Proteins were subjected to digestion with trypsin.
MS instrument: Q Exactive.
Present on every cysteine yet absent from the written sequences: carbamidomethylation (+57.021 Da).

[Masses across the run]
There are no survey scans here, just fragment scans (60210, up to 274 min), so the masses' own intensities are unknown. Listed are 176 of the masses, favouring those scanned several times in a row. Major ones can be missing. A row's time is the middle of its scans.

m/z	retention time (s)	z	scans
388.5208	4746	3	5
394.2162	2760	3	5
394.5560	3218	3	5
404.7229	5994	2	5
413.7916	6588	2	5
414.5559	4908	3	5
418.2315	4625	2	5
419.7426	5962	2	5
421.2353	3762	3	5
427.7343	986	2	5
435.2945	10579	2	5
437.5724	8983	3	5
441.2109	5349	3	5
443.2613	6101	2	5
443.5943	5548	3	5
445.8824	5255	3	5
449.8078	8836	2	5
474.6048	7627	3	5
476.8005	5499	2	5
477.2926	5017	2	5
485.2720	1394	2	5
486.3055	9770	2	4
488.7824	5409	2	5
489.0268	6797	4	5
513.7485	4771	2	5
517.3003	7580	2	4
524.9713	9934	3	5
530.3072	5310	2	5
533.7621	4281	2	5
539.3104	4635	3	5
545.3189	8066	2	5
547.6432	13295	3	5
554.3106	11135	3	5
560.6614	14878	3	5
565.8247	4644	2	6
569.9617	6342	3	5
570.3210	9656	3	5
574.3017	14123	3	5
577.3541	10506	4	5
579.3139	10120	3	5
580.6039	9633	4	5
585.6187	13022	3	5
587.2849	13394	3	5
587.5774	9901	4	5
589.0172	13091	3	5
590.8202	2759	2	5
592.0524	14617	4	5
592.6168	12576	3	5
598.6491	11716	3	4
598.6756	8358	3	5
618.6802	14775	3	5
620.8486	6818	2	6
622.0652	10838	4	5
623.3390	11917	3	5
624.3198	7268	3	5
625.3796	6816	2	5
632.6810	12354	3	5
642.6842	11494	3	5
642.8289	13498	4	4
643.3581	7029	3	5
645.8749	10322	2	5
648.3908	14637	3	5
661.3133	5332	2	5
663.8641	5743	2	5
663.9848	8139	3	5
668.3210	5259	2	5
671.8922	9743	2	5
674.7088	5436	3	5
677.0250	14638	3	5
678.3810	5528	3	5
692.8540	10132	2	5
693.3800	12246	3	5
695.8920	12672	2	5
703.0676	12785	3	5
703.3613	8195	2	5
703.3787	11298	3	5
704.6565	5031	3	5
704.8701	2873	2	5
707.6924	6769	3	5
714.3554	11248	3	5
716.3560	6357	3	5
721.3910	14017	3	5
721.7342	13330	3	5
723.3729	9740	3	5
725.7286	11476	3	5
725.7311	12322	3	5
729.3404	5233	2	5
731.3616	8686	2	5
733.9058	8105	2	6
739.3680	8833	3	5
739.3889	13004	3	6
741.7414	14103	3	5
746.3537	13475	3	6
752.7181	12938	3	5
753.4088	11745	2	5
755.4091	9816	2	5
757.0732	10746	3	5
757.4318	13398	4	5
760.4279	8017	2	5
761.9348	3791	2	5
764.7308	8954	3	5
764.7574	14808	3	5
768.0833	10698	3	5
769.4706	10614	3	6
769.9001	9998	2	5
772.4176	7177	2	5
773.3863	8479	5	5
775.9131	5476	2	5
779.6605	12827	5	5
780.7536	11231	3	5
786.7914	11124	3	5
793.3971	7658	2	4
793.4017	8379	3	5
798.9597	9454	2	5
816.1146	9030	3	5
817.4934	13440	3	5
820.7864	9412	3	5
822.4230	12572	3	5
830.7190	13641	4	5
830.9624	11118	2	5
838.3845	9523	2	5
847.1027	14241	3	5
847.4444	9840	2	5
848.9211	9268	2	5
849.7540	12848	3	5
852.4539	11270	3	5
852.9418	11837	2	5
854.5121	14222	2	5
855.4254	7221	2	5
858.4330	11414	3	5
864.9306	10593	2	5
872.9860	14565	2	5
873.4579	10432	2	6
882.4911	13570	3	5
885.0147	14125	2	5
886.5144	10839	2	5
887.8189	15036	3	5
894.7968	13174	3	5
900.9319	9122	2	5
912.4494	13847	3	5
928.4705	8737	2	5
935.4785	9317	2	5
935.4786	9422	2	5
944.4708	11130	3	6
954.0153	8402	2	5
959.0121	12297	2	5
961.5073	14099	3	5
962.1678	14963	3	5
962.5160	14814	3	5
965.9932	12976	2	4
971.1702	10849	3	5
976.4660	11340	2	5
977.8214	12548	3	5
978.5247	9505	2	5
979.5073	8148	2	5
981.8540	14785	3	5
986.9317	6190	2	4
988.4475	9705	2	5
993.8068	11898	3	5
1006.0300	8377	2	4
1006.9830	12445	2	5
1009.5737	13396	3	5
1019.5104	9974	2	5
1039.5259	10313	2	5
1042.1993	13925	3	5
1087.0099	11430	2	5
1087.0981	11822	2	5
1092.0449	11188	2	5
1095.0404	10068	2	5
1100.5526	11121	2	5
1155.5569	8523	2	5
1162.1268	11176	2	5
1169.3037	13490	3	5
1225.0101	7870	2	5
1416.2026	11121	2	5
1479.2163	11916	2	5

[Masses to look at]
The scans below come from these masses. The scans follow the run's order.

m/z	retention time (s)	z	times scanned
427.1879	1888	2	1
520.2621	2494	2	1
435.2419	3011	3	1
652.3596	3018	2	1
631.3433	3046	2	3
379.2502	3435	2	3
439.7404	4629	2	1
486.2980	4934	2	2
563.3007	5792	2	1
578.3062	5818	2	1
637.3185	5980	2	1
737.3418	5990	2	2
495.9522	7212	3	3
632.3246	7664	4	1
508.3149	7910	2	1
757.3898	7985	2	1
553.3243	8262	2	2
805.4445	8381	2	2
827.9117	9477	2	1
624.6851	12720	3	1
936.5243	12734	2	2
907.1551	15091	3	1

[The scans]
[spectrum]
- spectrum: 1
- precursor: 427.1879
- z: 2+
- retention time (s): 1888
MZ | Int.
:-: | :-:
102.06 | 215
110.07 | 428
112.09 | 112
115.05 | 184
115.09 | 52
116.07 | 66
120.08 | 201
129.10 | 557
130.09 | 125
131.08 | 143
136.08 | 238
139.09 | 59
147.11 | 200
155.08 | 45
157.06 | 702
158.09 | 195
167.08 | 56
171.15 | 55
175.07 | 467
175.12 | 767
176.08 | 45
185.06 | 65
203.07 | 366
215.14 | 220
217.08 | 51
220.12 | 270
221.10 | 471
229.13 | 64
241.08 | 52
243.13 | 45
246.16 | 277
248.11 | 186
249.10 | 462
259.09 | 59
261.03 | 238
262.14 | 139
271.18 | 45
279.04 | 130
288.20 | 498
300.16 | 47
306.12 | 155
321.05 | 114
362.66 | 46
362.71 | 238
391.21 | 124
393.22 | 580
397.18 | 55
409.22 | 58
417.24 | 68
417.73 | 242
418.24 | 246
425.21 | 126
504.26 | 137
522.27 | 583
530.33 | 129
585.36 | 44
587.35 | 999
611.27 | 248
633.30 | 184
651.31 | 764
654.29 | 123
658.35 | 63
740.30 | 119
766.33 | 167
Annotation:
ion	m/z
y1	175.12
y2	246.16
y3	393.22
y4	522.27
y5	651.31
y6	766.33
b2	203.07
y1-17	158.09
y2-17	229.13
y4-18	504.26
y5-18	633.30
b2-18	185.06
a2	175.07
immonium E	102.06
immonium R-17	112.09
immonium F	120.08
Likeliest peptide: SDEEFAR [99%]

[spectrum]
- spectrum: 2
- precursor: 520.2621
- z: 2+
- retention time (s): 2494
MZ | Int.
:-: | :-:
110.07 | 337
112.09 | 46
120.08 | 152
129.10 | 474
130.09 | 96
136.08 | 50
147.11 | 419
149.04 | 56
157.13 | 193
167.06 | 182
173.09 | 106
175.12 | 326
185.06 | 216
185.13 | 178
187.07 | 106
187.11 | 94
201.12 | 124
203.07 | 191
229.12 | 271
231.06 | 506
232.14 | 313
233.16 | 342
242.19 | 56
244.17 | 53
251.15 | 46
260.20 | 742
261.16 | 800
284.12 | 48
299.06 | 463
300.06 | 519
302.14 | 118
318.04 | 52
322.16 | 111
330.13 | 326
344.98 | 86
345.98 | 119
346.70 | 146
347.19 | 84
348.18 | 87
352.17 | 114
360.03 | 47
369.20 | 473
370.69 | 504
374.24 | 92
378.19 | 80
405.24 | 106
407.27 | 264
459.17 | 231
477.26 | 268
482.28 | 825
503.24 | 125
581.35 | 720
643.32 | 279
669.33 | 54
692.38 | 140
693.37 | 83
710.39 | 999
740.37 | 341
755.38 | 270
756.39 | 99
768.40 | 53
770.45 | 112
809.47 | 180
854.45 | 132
Annotation:
ion	m/z
y1	175.12
y2	232.14
y3	369.20
y4	482.28
y6	710.39
y7	809.47
y7(2+)	405.24
b2	231.06
b3	330.13
y3-17	352.17
y6-18	692.38
y6-17	693.37
y6-18(2+)	346.70
y6-17(2+)	347.19
a2	203.07
a3	302.14
immonium H	110.07
immonium R-17	112.09
Likeliest peptide: DDVDILHGR [99%]

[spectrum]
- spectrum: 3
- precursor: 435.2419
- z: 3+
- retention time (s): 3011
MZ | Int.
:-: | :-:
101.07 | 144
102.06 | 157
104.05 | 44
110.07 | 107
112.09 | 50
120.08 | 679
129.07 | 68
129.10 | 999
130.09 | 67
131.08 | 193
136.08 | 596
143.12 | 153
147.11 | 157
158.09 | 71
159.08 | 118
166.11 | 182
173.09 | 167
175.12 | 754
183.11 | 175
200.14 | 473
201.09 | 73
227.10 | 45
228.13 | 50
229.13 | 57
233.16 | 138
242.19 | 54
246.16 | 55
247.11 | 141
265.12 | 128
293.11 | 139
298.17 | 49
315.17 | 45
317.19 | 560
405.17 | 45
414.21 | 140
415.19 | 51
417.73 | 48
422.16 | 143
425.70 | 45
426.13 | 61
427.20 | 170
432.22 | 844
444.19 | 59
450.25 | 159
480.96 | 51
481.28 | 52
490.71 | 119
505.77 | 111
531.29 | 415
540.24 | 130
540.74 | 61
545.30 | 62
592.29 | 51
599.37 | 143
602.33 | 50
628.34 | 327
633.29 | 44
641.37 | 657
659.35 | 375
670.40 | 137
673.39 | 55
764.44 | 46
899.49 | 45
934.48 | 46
Annotation:
ion	m/z
y1	175.12
y2	246.16
y3	317.19
y4	432.22
y5	531.29
y6	602.33
y7	659.35
y9	934.48
b2	242.19
y1-17	158.09
y2-17	229.13
y4-18	414.21
y4-17	415.19
b5-17	628.34
internal-GAV	228.13
immonium Q	101.07
immonium R-17	112.09
immonium F	120.08
Likeliest peptide: LKQFQGAVDAAR [98%]

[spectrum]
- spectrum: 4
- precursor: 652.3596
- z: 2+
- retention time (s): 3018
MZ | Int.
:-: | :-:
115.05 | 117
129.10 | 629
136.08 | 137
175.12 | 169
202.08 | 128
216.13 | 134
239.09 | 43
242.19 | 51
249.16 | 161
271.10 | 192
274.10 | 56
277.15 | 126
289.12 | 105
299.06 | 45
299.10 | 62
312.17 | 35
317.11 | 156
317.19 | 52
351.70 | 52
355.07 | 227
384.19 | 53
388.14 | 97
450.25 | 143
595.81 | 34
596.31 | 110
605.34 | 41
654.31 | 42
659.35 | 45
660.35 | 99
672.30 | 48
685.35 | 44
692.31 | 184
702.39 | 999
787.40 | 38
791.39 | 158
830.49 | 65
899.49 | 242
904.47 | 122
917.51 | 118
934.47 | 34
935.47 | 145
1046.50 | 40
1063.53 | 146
Same neutral mass as scan 3, at another charge and at about the same time. Recurring here: that scan's b2, y1, y3, y7 and y9.
Annotation:
ion	m/z
y1	175.12
y3	317.19
y7	659.35
y8	787.40
y9	934.47
y11(2+)	595.81
b2	242.19
b6	702.39
b6(2+)	351.70
Likeliest peptide: LKQFQGAVDAAR [99%]

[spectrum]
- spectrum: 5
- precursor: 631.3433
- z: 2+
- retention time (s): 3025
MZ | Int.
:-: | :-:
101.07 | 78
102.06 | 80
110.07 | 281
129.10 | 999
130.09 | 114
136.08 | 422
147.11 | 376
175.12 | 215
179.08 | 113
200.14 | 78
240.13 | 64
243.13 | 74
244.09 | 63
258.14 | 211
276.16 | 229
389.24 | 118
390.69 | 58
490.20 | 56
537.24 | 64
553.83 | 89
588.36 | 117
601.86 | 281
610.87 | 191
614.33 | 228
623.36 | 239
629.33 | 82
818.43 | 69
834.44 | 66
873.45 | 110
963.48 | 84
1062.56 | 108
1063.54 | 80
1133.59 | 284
Annotation:
ion	m/z
y1	147.11
y2	276.16
y3	389.24
y7	834.44
y8	963.48
y9	1062.56
y10	1133.59
b2	200.14
b6	629.33
b8	873.45
y1-18	129.10
y1-17	130.09
y2-18	258.14
immonium E	102.06
Likeliest peptide: KAVENSPFLEK [99%]

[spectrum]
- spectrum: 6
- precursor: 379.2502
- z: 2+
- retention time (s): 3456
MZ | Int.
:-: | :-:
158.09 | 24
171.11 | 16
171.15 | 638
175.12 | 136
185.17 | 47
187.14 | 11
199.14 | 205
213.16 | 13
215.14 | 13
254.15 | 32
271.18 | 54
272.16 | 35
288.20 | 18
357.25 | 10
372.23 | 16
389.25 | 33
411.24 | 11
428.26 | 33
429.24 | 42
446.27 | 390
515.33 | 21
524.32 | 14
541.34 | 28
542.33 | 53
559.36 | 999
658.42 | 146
Annotation:
ion	m/z
y1	175.12
y2	288.20
y3	389.25
y4	446.27
y5	559.36
y6	658.42
b2	199.14
y1-17	158.09
y2-17	271.18
y3-17	372.23
y4-18	428.26
y4-17	429.24
y5-18	541.34
y5-17	542.33
a2	171.15
internal-IG	171.11
internal-VI-28	185.17
internal-TL-28	187.14
internal-VI	213.16
internal-TL	215.14
internal-IGT-18	254.15
internal-IGT	272.16
Likeliest peptide: VVIGTLR [99%]

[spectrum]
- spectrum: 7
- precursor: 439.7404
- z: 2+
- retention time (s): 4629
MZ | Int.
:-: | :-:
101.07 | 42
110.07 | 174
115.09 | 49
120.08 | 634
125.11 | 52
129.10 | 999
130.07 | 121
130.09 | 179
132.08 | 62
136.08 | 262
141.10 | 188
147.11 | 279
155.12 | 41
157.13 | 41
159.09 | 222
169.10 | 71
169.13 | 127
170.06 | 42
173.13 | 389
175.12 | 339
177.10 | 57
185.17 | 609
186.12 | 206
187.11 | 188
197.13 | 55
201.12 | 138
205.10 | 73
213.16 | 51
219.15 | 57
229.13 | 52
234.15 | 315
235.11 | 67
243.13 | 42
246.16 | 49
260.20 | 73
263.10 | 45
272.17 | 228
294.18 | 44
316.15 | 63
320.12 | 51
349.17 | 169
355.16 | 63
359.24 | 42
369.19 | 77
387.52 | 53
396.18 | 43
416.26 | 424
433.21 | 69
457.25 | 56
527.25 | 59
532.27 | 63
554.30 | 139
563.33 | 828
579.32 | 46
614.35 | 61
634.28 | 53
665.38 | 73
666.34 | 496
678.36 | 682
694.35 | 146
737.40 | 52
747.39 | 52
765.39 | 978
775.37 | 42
Annotation:
ion	m/z
y1	175.12
y2	246.16
y3	359.24
y4	416.26
y5	563.33
y6	678.36
y7	765.39
b2	201.12
b3	316.15
y2-17	229.13
y7-18	747.39
a2	173.13
internal-FG-28	177.10
internal-FG	205.10
internal-DF-28	235.11
internal-DF	263.10
internal-DFG	320.12
internal-DFGL	433.21
immonium F	120.08
Likeliest peptide: LSDFGLAR [90%]

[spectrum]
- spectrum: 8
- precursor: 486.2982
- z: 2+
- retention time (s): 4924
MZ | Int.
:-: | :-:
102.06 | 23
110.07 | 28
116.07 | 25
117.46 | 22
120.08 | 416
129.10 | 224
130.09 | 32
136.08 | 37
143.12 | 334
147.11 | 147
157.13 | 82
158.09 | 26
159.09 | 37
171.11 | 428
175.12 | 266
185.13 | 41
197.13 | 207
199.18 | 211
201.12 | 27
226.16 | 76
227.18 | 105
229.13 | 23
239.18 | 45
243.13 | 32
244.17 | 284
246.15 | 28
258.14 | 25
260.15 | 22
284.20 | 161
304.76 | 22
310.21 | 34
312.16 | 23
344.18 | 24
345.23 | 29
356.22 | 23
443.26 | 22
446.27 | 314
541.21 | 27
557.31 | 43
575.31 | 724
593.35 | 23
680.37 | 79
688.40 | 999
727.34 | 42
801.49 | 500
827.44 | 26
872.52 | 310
Annotation:
ion	m/z
y1	175.12
y2	246.15
y3	345.23
y4	446.27
y5	575.31
y6	688.40
y7	801.49
y8	872.52
b2	171.11
b3	284.20
y1-17	158.09
y2-17	229.13
y5-18	557.31
a2	143.12
internal-AI-28	157.13
internal-AI	185.13
internal-IL-28	199.18
internal-TV	201.12
internal-IL	227.18
internal-LE	243.13
internal-LET	344.18
internal-ILE	356.22
immonium E	102.06
Likeliest peptide: VAILETVAR [99%]

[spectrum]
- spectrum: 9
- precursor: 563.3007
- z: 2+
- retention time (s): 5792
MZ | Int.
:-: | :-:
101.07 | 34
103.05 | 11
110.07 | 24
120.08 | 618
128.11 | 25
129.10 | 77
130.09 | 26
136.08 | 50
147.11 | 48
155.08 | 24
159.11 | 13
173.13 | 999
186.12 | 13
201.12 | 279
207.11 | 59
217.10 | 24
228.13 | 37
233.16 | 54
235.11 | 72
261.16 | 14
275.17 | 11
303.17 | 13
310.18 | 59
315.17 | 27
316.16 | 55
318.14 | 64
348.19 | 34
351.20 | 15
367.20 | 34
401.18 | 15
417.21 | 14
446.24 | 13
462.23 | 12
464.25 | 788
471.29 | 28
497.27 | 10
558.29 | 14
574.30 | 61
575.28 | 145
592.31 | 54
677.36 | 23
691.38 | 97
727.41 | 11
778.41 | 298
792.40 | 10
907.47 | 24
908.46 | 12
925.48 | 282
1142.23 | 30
Annotation:
ion	m/z
y1	147.11
y2	310.18
y3	367.20
y4	464.25
y5	592.31
y6	691.38
y7	778.41
y8	925.48
b2	201.12
b3	348.19
y1-18	129.10
y1-17	130.09
y4-18	446.24
y5-17	575.28
y8-18	907.47
b4-18	417.21
a2	173.13
internal-PG	155.08
internal-FS-28	207.11
internal-FS-18	217.10
internal-VQ	228.13
internal-LF-28	233.16
internal-FS	235.11
internal-LF	261.16
internal-SVQ	315.17
internal-PGY	318.14
internal-FSVQ	462.23
immonium Q	101.07
immonium F	120.08
immonium Y	136.08
Likeliest peptide: SLFSVQPGYK [99%]

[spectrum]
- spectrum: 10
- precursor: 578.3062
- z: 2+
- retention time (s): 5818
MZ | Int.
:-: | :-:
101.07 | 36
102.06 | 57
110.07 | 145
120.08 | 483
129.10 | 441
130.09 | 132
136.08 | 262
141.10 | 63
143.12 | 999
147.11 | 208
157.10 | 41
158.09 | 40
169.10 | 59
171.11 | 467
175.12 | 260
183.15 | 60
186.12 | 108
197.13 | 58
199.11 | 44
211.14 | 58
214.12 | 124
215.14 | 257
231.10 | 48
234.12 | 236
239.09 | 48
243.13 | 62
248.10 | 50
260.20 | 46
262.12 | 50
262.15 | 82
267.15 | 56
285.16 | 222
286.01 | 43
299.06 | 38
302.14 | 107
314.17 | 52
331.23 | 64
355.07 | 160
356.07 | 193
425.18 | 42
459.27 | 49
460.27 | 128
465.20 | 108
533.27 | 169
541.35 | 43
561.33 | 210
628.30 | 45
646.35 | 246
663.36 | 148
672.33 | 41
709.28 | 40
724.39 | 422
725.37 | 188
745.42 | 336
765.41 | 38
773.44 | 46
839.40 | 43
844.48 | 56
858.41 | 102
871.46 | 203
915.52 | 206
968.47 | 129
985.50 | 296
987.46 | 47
Annotation:
ion	m/z
y1	147.11
y2	260.20
y3	331.23
y4	460.27
y5	561.33
y6	724.39
y7	871.46
y8	985.50
b2	171.11
b3	285.16
y1-18	129.10
y1-17	130.09
y8-17	968.47
b3-18	267.15
a2	143.12
internal-VN-28	186.12
internal-VN	214.12
internal-TE	231.10
internal-NF-28	234.12
internal-NF	262.12
internal-TEA	302.14
internal-EAI	314.17
internal-NFY	425.18
internal-YTEA	465.20
immonium E	102.06
immonium F	120.08
immonium Y	136.08
Likeliest peptide: AVNFYTEAIK [99%]

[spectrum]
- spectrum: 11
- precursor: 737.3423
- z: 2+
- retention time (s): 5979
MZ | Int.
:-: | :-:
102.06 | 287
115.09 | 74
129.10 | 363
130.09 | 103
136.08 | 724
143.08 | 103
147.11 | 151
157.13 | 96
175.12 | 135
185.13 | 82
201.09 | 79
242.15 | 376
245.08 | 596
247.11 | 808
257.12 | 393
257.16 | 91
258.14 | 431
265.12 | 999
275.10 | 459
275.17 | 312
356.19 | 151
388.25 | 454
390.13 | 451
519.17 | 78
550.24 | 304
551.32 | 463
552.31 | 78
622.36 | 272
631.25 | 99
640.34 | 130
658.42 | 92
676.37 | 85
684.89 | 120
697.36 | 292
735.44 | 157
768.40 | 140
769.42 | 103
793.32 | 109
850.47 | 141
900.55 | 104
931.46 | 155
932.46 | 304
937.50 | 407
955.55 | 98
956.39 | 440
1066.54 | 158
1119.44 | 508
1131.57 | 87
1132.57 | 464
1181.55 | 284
Annotation:
ion	m/z
y1	147.11
y2	275.17
y3	388.25
y4	551.32
y5	622.36
y6	735.44
y7	850.47
y8	937.50
y9	1066.54
y1-18	129.10
y1-17	130.09
y2-17	258.14
b2-18	275.10
b3-18	390.13
b4-18	519.17
a1	102.06
a2	265.12
internal-LA-28	157.13
internal-LA	185.13
internal-LQ	242.15
internal-DE	245.08
immonium Y	136.08
Likeliest peptide: EYDESDLAYLQK [99%]

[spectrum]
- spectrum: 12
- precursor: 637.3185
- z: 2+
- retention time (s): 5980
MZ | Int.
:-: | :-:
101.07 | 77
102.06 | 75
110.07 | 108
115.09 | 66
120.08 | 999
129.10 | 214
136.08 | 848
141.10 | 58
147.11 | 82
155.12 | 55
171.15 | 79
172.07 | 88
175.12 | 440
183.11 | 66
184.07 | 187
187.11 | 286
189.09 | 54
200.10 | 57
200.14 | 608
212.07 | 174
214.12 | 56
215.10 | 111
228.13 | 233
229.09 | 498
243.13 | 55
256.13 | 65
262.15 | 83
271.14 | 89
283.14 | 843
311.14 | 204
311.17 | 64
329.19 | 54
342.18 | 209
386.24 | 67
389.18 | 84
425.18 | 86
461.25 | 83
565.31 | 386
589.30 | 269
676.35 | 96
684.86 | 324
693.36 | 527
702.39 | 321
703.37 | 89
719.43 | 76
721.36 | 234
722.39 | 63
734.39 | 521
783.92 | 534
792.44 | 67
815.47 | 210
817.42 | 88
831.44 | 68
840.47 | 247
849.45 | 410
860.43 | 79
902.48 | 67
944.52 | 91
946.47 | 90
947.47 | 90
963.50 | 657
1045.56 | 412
Annotation:
ion	m/z
y1	175.12
y2	262.15
y5	565.31
y6	693.36
y7	792.44
y8	849.45
y9	963.50
b2	311.14
b3	425.18
y6-17	676.35
y8-18	831.44
y9-17	946.47
a2	283.14
internal-NG	172.07
internal-VS	187.11
internal-NGV	271.14
internal-GVQG	342.18
immonium Q	101.07
immonium F	120.08
immonium Y	136.08
y9-17 M+1	947.47
Likeliest peptide: FYNGVQGFVSR [99%]
Probable second peptide in the scan: NITEIIQASGAR (2+), giving b2 228.13, y5 461.25, y6 589.30, y7 702.39, y8 815.47, y9 944.52, y10 1045.56

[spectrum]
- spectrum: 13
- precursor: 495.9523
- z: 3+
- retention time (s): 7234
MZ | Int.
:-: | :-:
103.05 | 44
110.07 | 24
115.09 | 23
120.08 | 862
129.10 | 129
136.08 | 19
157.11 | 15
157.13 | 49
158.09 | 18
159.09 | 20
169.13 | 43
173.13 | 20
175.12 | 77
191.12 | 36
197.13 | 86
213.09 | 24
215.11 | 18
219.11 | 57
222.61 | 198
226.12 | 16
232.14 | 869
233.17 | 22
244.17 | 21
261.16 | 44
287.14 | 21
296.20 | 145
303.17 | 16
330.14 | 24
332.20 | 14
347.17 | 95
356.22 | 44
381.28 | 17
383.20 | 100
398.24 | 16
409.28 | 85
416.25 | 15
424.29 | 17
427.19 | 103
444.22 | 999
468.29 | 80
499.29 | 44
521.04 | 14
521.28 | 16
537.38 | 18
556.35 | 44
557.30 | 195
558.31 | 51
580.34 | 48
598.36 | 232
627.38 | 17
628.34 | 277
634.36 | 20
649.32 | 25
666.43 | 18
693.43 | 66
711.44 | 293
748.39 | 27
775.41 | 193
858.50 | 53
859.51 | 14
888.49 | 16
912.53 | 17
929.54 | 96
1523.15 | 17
Annotation:
ion	m/z
y1	175.12
y2	232.14
y3	347.17
y4	444.22
y4(2+)	222.61
y5	557.30
y6	628.34
y7	775.41
y8	888.49
b3	303.17
b5	499.29
b6	598.36
b7	711.44
b7(2+)	356.22
b9	929.54
y1-18	157.11
y1-17	158.09
y2-17	215.11
y3-17	330.14
y4-17	427.19
b6-18	580.34
b7-18	693.43
internal-PV-28	169.13
internal-FA-28	191.12
internal-PV	197.13
internal-PD	213.09
internal-FA	219.11
internal-LF-28	233.17
internal-LF	261.16
internal-PVV	296.20
internal-LFA	332.20
internal-PVVL	409.28
internal-KPVV	424.29
internal-PVVLF	556.35
internal-PVVLFA	627.38
immonium F	120.08
Likeliest peptide: SSKPVVLFAIPDGR [99%]

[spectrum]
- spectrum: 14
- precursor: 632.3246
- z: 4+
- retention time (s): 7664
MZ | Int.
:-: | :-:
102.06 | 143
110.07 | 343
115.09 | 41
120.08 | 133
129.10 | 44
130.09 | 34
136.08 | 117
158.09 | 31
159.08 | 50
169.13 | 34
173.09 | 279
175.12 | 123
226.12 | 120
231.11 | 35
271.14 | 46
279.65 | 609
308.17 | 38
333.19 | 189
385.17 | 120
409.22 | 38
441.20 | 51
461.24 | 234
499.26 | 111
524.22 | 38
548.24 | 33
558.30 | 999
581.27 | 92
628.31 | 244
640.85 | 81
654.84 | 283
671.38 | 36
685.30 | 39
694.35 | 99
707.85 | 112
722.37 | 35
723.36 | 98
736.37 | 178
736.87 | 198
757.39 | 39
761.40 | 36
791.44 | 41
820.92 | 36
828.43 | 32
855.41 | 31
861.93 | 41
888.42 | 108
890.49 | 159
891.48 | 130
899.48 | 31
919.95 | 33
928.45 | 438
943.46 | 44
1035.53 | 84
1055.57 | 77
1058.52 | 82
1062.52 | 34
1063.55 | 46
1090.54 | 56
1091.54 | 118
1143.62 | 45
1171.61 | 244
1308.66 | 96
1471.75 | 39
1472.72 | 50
Annotation:
ion	m/z
y1	175.12
y3	333.19
y4	461.24
y5	558.30
y5(2+)	279.65
y6	671.38
b4	499.26
b5	628.31
b7	888.42
b9	1058.52
b10	1171.61
b11	1308.66
b11(2+)	654.84
b12	1471.75
b12(2+)	736.37
b16(2+)	928.45
y1-17	158.09
y5-17(2+)	271.14
b15-18(2+)	861.93
b16-17(2+)	919.95
a10	1143.62
internal-AS	159.08
internal-AT	173.09
internal-PQ	226.12
internal-GLH	308.17
internal-PATD	385.17
immonium E	102.06
immonium H	110.07
immonium Y	136.08
b12(2+) M+1	736.87
Likeliest peptide: RNDLEPYIGLHYPATDIPQASR [99%]

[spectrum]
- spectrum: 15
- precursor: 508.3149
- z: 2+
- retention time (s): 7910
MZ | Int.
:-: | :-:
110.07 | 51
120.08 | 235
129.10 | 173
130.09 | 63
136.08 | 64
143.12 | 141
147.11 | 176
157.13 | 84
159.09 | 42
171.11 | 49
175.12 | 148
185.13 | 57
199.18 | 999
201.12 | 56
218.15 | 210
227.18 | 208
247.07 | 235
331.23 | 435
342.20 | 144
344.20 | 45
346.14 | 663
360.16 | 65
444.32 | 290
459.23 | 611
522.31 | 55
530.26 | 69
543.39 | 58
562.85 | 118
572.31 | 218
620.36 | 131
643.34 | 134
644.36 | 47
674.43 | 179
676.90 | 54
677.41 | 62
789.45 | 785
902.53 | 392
Annotation:
ion	m/z
y1	147.11
y2	218.15
y3	331.23
y4	444.32
y5	543.39
y6	674.43
y7	789.45
y8	902.53
b2	227.18
b3	342.20
b5	572.31
y1-18	129.10
y1-17	130.09
y2-17	201.12
a2	199.18
internal-LA-28	157.13
internal-LA	185.13
internal-DM	247.07
internal-DMV	346.14
internal-LDM	360.16
internal-LDMV	459.23
Likeliest peptide: ILDMVILAK [99%]

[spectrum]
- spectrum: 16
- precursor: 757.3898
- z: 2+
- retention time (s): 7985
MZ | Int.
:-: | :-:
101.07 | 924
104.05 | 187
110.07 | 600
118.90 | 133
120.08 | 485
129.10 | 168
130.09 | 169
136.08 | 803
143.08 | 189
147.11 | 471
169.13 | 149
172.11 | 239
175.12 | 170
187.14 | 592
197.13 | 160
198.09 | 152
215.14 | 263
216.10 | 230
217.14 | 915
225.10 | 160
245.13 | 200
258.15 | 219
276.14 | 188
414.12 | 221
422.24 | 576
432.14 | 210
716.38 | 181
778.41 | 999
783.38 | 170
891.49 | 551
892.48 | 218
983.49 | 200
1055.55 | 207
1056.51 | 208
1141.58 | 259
Annotation:
ion	m/z
y1	147.11
y3	422.24
y7	778.41
y8	891.49
y10	1141.58
b2	245.13
y1-18	129.10
y1-17	130.09
y2-17	258.15
a2	217.14
internal-QS-18	198.09
internal-QS	216.10
immonium Q	101.07
immonium M	104.05
immonium F	120.08
immonium Y	136.08
Likeliest peptide: MLQSYLGAEVFQK [95%]

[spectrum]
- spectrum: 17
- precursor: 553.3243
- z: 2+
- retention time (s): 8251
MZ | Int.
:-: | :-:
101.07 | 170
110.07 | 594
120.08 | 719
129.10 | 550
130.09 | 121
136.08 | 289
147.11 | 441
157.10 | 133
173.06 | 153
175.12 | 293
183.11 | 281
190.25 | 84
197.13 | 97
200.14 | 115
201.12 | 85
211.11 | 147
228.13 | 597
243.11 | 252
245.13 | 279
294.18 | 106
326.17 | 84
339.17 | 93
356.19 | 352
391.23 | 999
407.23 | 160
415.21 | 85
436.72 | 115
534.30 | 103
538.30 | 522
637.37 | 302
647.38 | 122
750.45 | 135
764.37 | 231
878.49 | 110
Annotation:
ion	m/z
y1	147.11
y2	294.18
y3	391.23
y4	538.30
y5	637.37
y6	750.45
b2	228.13
b3	356.19
y1-18	129.10
y1-17	130.09
b2-17	211.11
b3-17	339.17
a2	200.14
internal-NQ	243.11
internal-FP	245.13
immonium Q	101.07
immonium F	120.08
Likeliest peptide: LNQIVFPFK [99%]

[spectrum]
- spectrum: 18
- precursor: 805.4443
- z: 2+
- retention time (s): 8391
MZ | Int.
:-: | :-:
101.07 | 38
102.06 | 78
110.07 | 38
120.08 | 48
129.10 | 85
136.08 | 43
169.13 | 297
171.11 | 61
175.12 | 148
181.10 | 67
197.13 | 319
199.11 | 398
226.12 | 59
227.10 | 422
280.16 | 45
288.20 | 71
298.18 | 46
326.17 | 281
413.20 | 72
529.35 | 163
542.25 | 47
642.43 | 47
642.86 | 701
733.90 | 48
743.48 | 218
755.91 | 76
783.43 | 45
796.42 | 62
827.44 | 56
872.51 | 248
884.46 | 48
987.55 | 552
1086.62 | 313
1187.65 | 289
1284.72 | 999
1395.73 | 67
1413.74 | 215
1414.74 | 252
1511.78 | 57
Annotation:
ion	m/z
y1	175.12
y2	288.20
y4	529.35
y5	642.43
y6	743.48
y7	872.51
y8	987.55
y9	1086.62
y10	1187.65
y11	1284.72
y11(2+)	642.86
y12	1413.74
y13(2+)	755.91
b2	197.13
b3	326.17
y12-18	1395.73
a2	169.13
a3	298.18
internal-PT-28	171.11
internal-PT-18	181.10
internal-PT	199.11
internal-PE	227.10
internal-PTVD	413.20
internal-PTVDE	542.25
immonium Q	101.07
immonium E	102.06
y12 M+1	1414.74
Likeliest peptide: VPEPTVDETIQILR [99%]

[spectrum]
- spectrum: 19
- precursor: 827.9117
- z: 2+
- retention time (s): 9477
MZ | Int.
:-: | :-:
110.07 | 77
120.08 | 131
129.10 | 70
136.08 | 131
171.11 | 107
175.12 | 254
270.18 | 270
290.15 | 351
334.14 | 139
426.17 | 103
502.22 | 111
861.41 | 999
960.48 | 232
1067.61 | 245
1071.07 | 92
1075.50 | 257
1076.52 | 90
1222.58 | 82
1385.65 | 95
Annotation:
ion	m/z
y1	175.12
y2	290.15
y4	502.22
y7	861.41
y8	960.48
y9	1075.50
y10	1222.58
y11	1385.65
b2	171.11
b3	270.18
internal-YFD	426.17
immonium F	120.08
immonium Y	136.08
Likeliest peptide: GLVYFDVPVYPDDR [99%]

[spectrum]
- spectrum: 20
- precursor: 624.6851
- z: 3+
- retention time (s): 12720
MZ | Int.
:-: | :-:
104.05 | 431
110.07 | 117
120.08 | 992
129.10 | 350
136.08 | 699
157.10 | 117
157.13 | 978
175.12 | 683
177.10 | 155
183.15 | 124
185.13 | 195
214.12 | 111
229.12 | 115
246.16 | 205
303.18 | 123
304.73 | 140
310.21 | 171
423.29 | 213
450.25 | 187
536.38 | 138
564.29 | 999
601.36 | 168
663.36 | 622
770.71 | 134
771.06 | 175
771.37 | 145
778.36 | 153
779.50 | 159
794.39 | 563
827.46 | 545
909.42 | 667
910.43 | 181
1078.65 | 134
Annotation:
ion	m/z
y1	175.12
y2	246.16
y3	303.18
y4	450.25
y5	564.29
y6	663.36
y7	794.39
y8	909.42
b4	423.29
b5	536.38
b8	779.50
b11	1078.65
a2	183.15
internal-VG-28	129.10
internal-VG	157.10
internal-AL-28	157.13
internal-AL	185.13
internal-VN	214.12
internal-LD	229.12
internal-PLV	310.21
immonium M	104.05
immonium F	120.08
Likeliest peptide: IPLVLSVGALDMVNFGAR [99%]

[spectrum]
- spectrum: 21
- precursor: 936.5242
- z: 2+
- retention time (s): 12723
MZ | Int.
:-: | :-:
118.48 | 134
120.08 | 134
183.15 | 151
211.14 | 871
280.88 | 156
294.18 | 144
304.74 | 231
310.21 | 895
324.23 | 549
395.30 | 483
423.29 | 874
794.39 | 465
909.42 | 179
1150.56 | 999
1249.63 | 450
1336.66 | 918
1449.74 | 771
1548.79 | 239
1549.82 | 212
The same neutral mass as scan 20, at another charge and at about the same time. Shared peaks include that scan's b4, y7 and y8.
Annotation:
ion	m/z
y7	794.39
y8	909.42
y11	1150.56
y12	1249.63
y13	1336.66
y14	1449.74
b2	211.14
b3	324.23
b4	423.29
a2	183.15
a4	395.30
internal-PLV	310.21
immonium F	120.08
Likeliest peptide: IPLVLSVGALDMVNFGAR [90%]

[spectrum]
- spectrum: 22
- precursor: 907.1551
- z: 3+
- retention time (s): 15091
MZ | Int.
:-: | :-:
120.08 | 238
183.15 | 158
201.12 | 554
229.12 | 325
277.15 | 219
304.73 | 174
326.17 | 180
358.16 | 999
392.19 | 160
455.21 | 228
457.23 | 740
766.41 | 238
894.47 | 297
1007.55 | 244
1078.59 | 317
Annotation:
ion	m/z
y6	766.41
y7	894.47
y8	1007.55
y9	1078.59
b2	229.12
b3	358.16
b4	457.23
a2	201.12
internal-LY	277.15
internal-PID	326.17
internal-EPID	455.21
Likeliest peptide: DIEVLYLIEPIDEVAIQNLQTYK [90%]

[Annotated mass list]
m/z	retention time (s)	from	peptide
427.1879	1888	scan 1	SDEEFAR
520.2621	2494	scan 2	DDVDILHGR
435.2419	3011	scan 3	LKQFQGAVDAAR
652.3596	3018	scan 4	LKQFQGAVDAAR
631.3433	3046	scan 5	KAVENSPFLEK
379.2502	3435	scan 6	VVIGTLR
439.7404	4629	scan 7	LSDFGLAR
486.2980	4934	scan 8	VAILETVAR
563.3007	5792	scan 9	SLFSVQPGYK
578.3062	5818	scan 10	AVNFYTEAIK
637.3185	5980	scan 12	FYNGVQGFVSR
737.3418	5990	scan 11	EYDESDLAYLQK
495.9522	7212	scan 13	SSKPVVLFAIPDGR
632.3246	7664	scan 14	RNDLEPYIGLHYPATDIPQASR
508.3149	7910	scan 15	ILDMVILAK
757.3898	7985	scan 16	MLQSYLGAEVFQK
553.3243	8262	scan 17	LNQIVFPFK
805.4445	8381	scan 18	VPEPTVDETIQILR
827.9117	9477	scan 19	GLVYFDVPVYPDDR
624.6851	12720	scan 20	IPLVLSVGALDMVNFGAR
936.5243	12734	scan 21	IPLVLSVGALDMVNFGAR
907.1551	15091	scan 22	DIEVLYLIEPIDEVAIQNLQTYK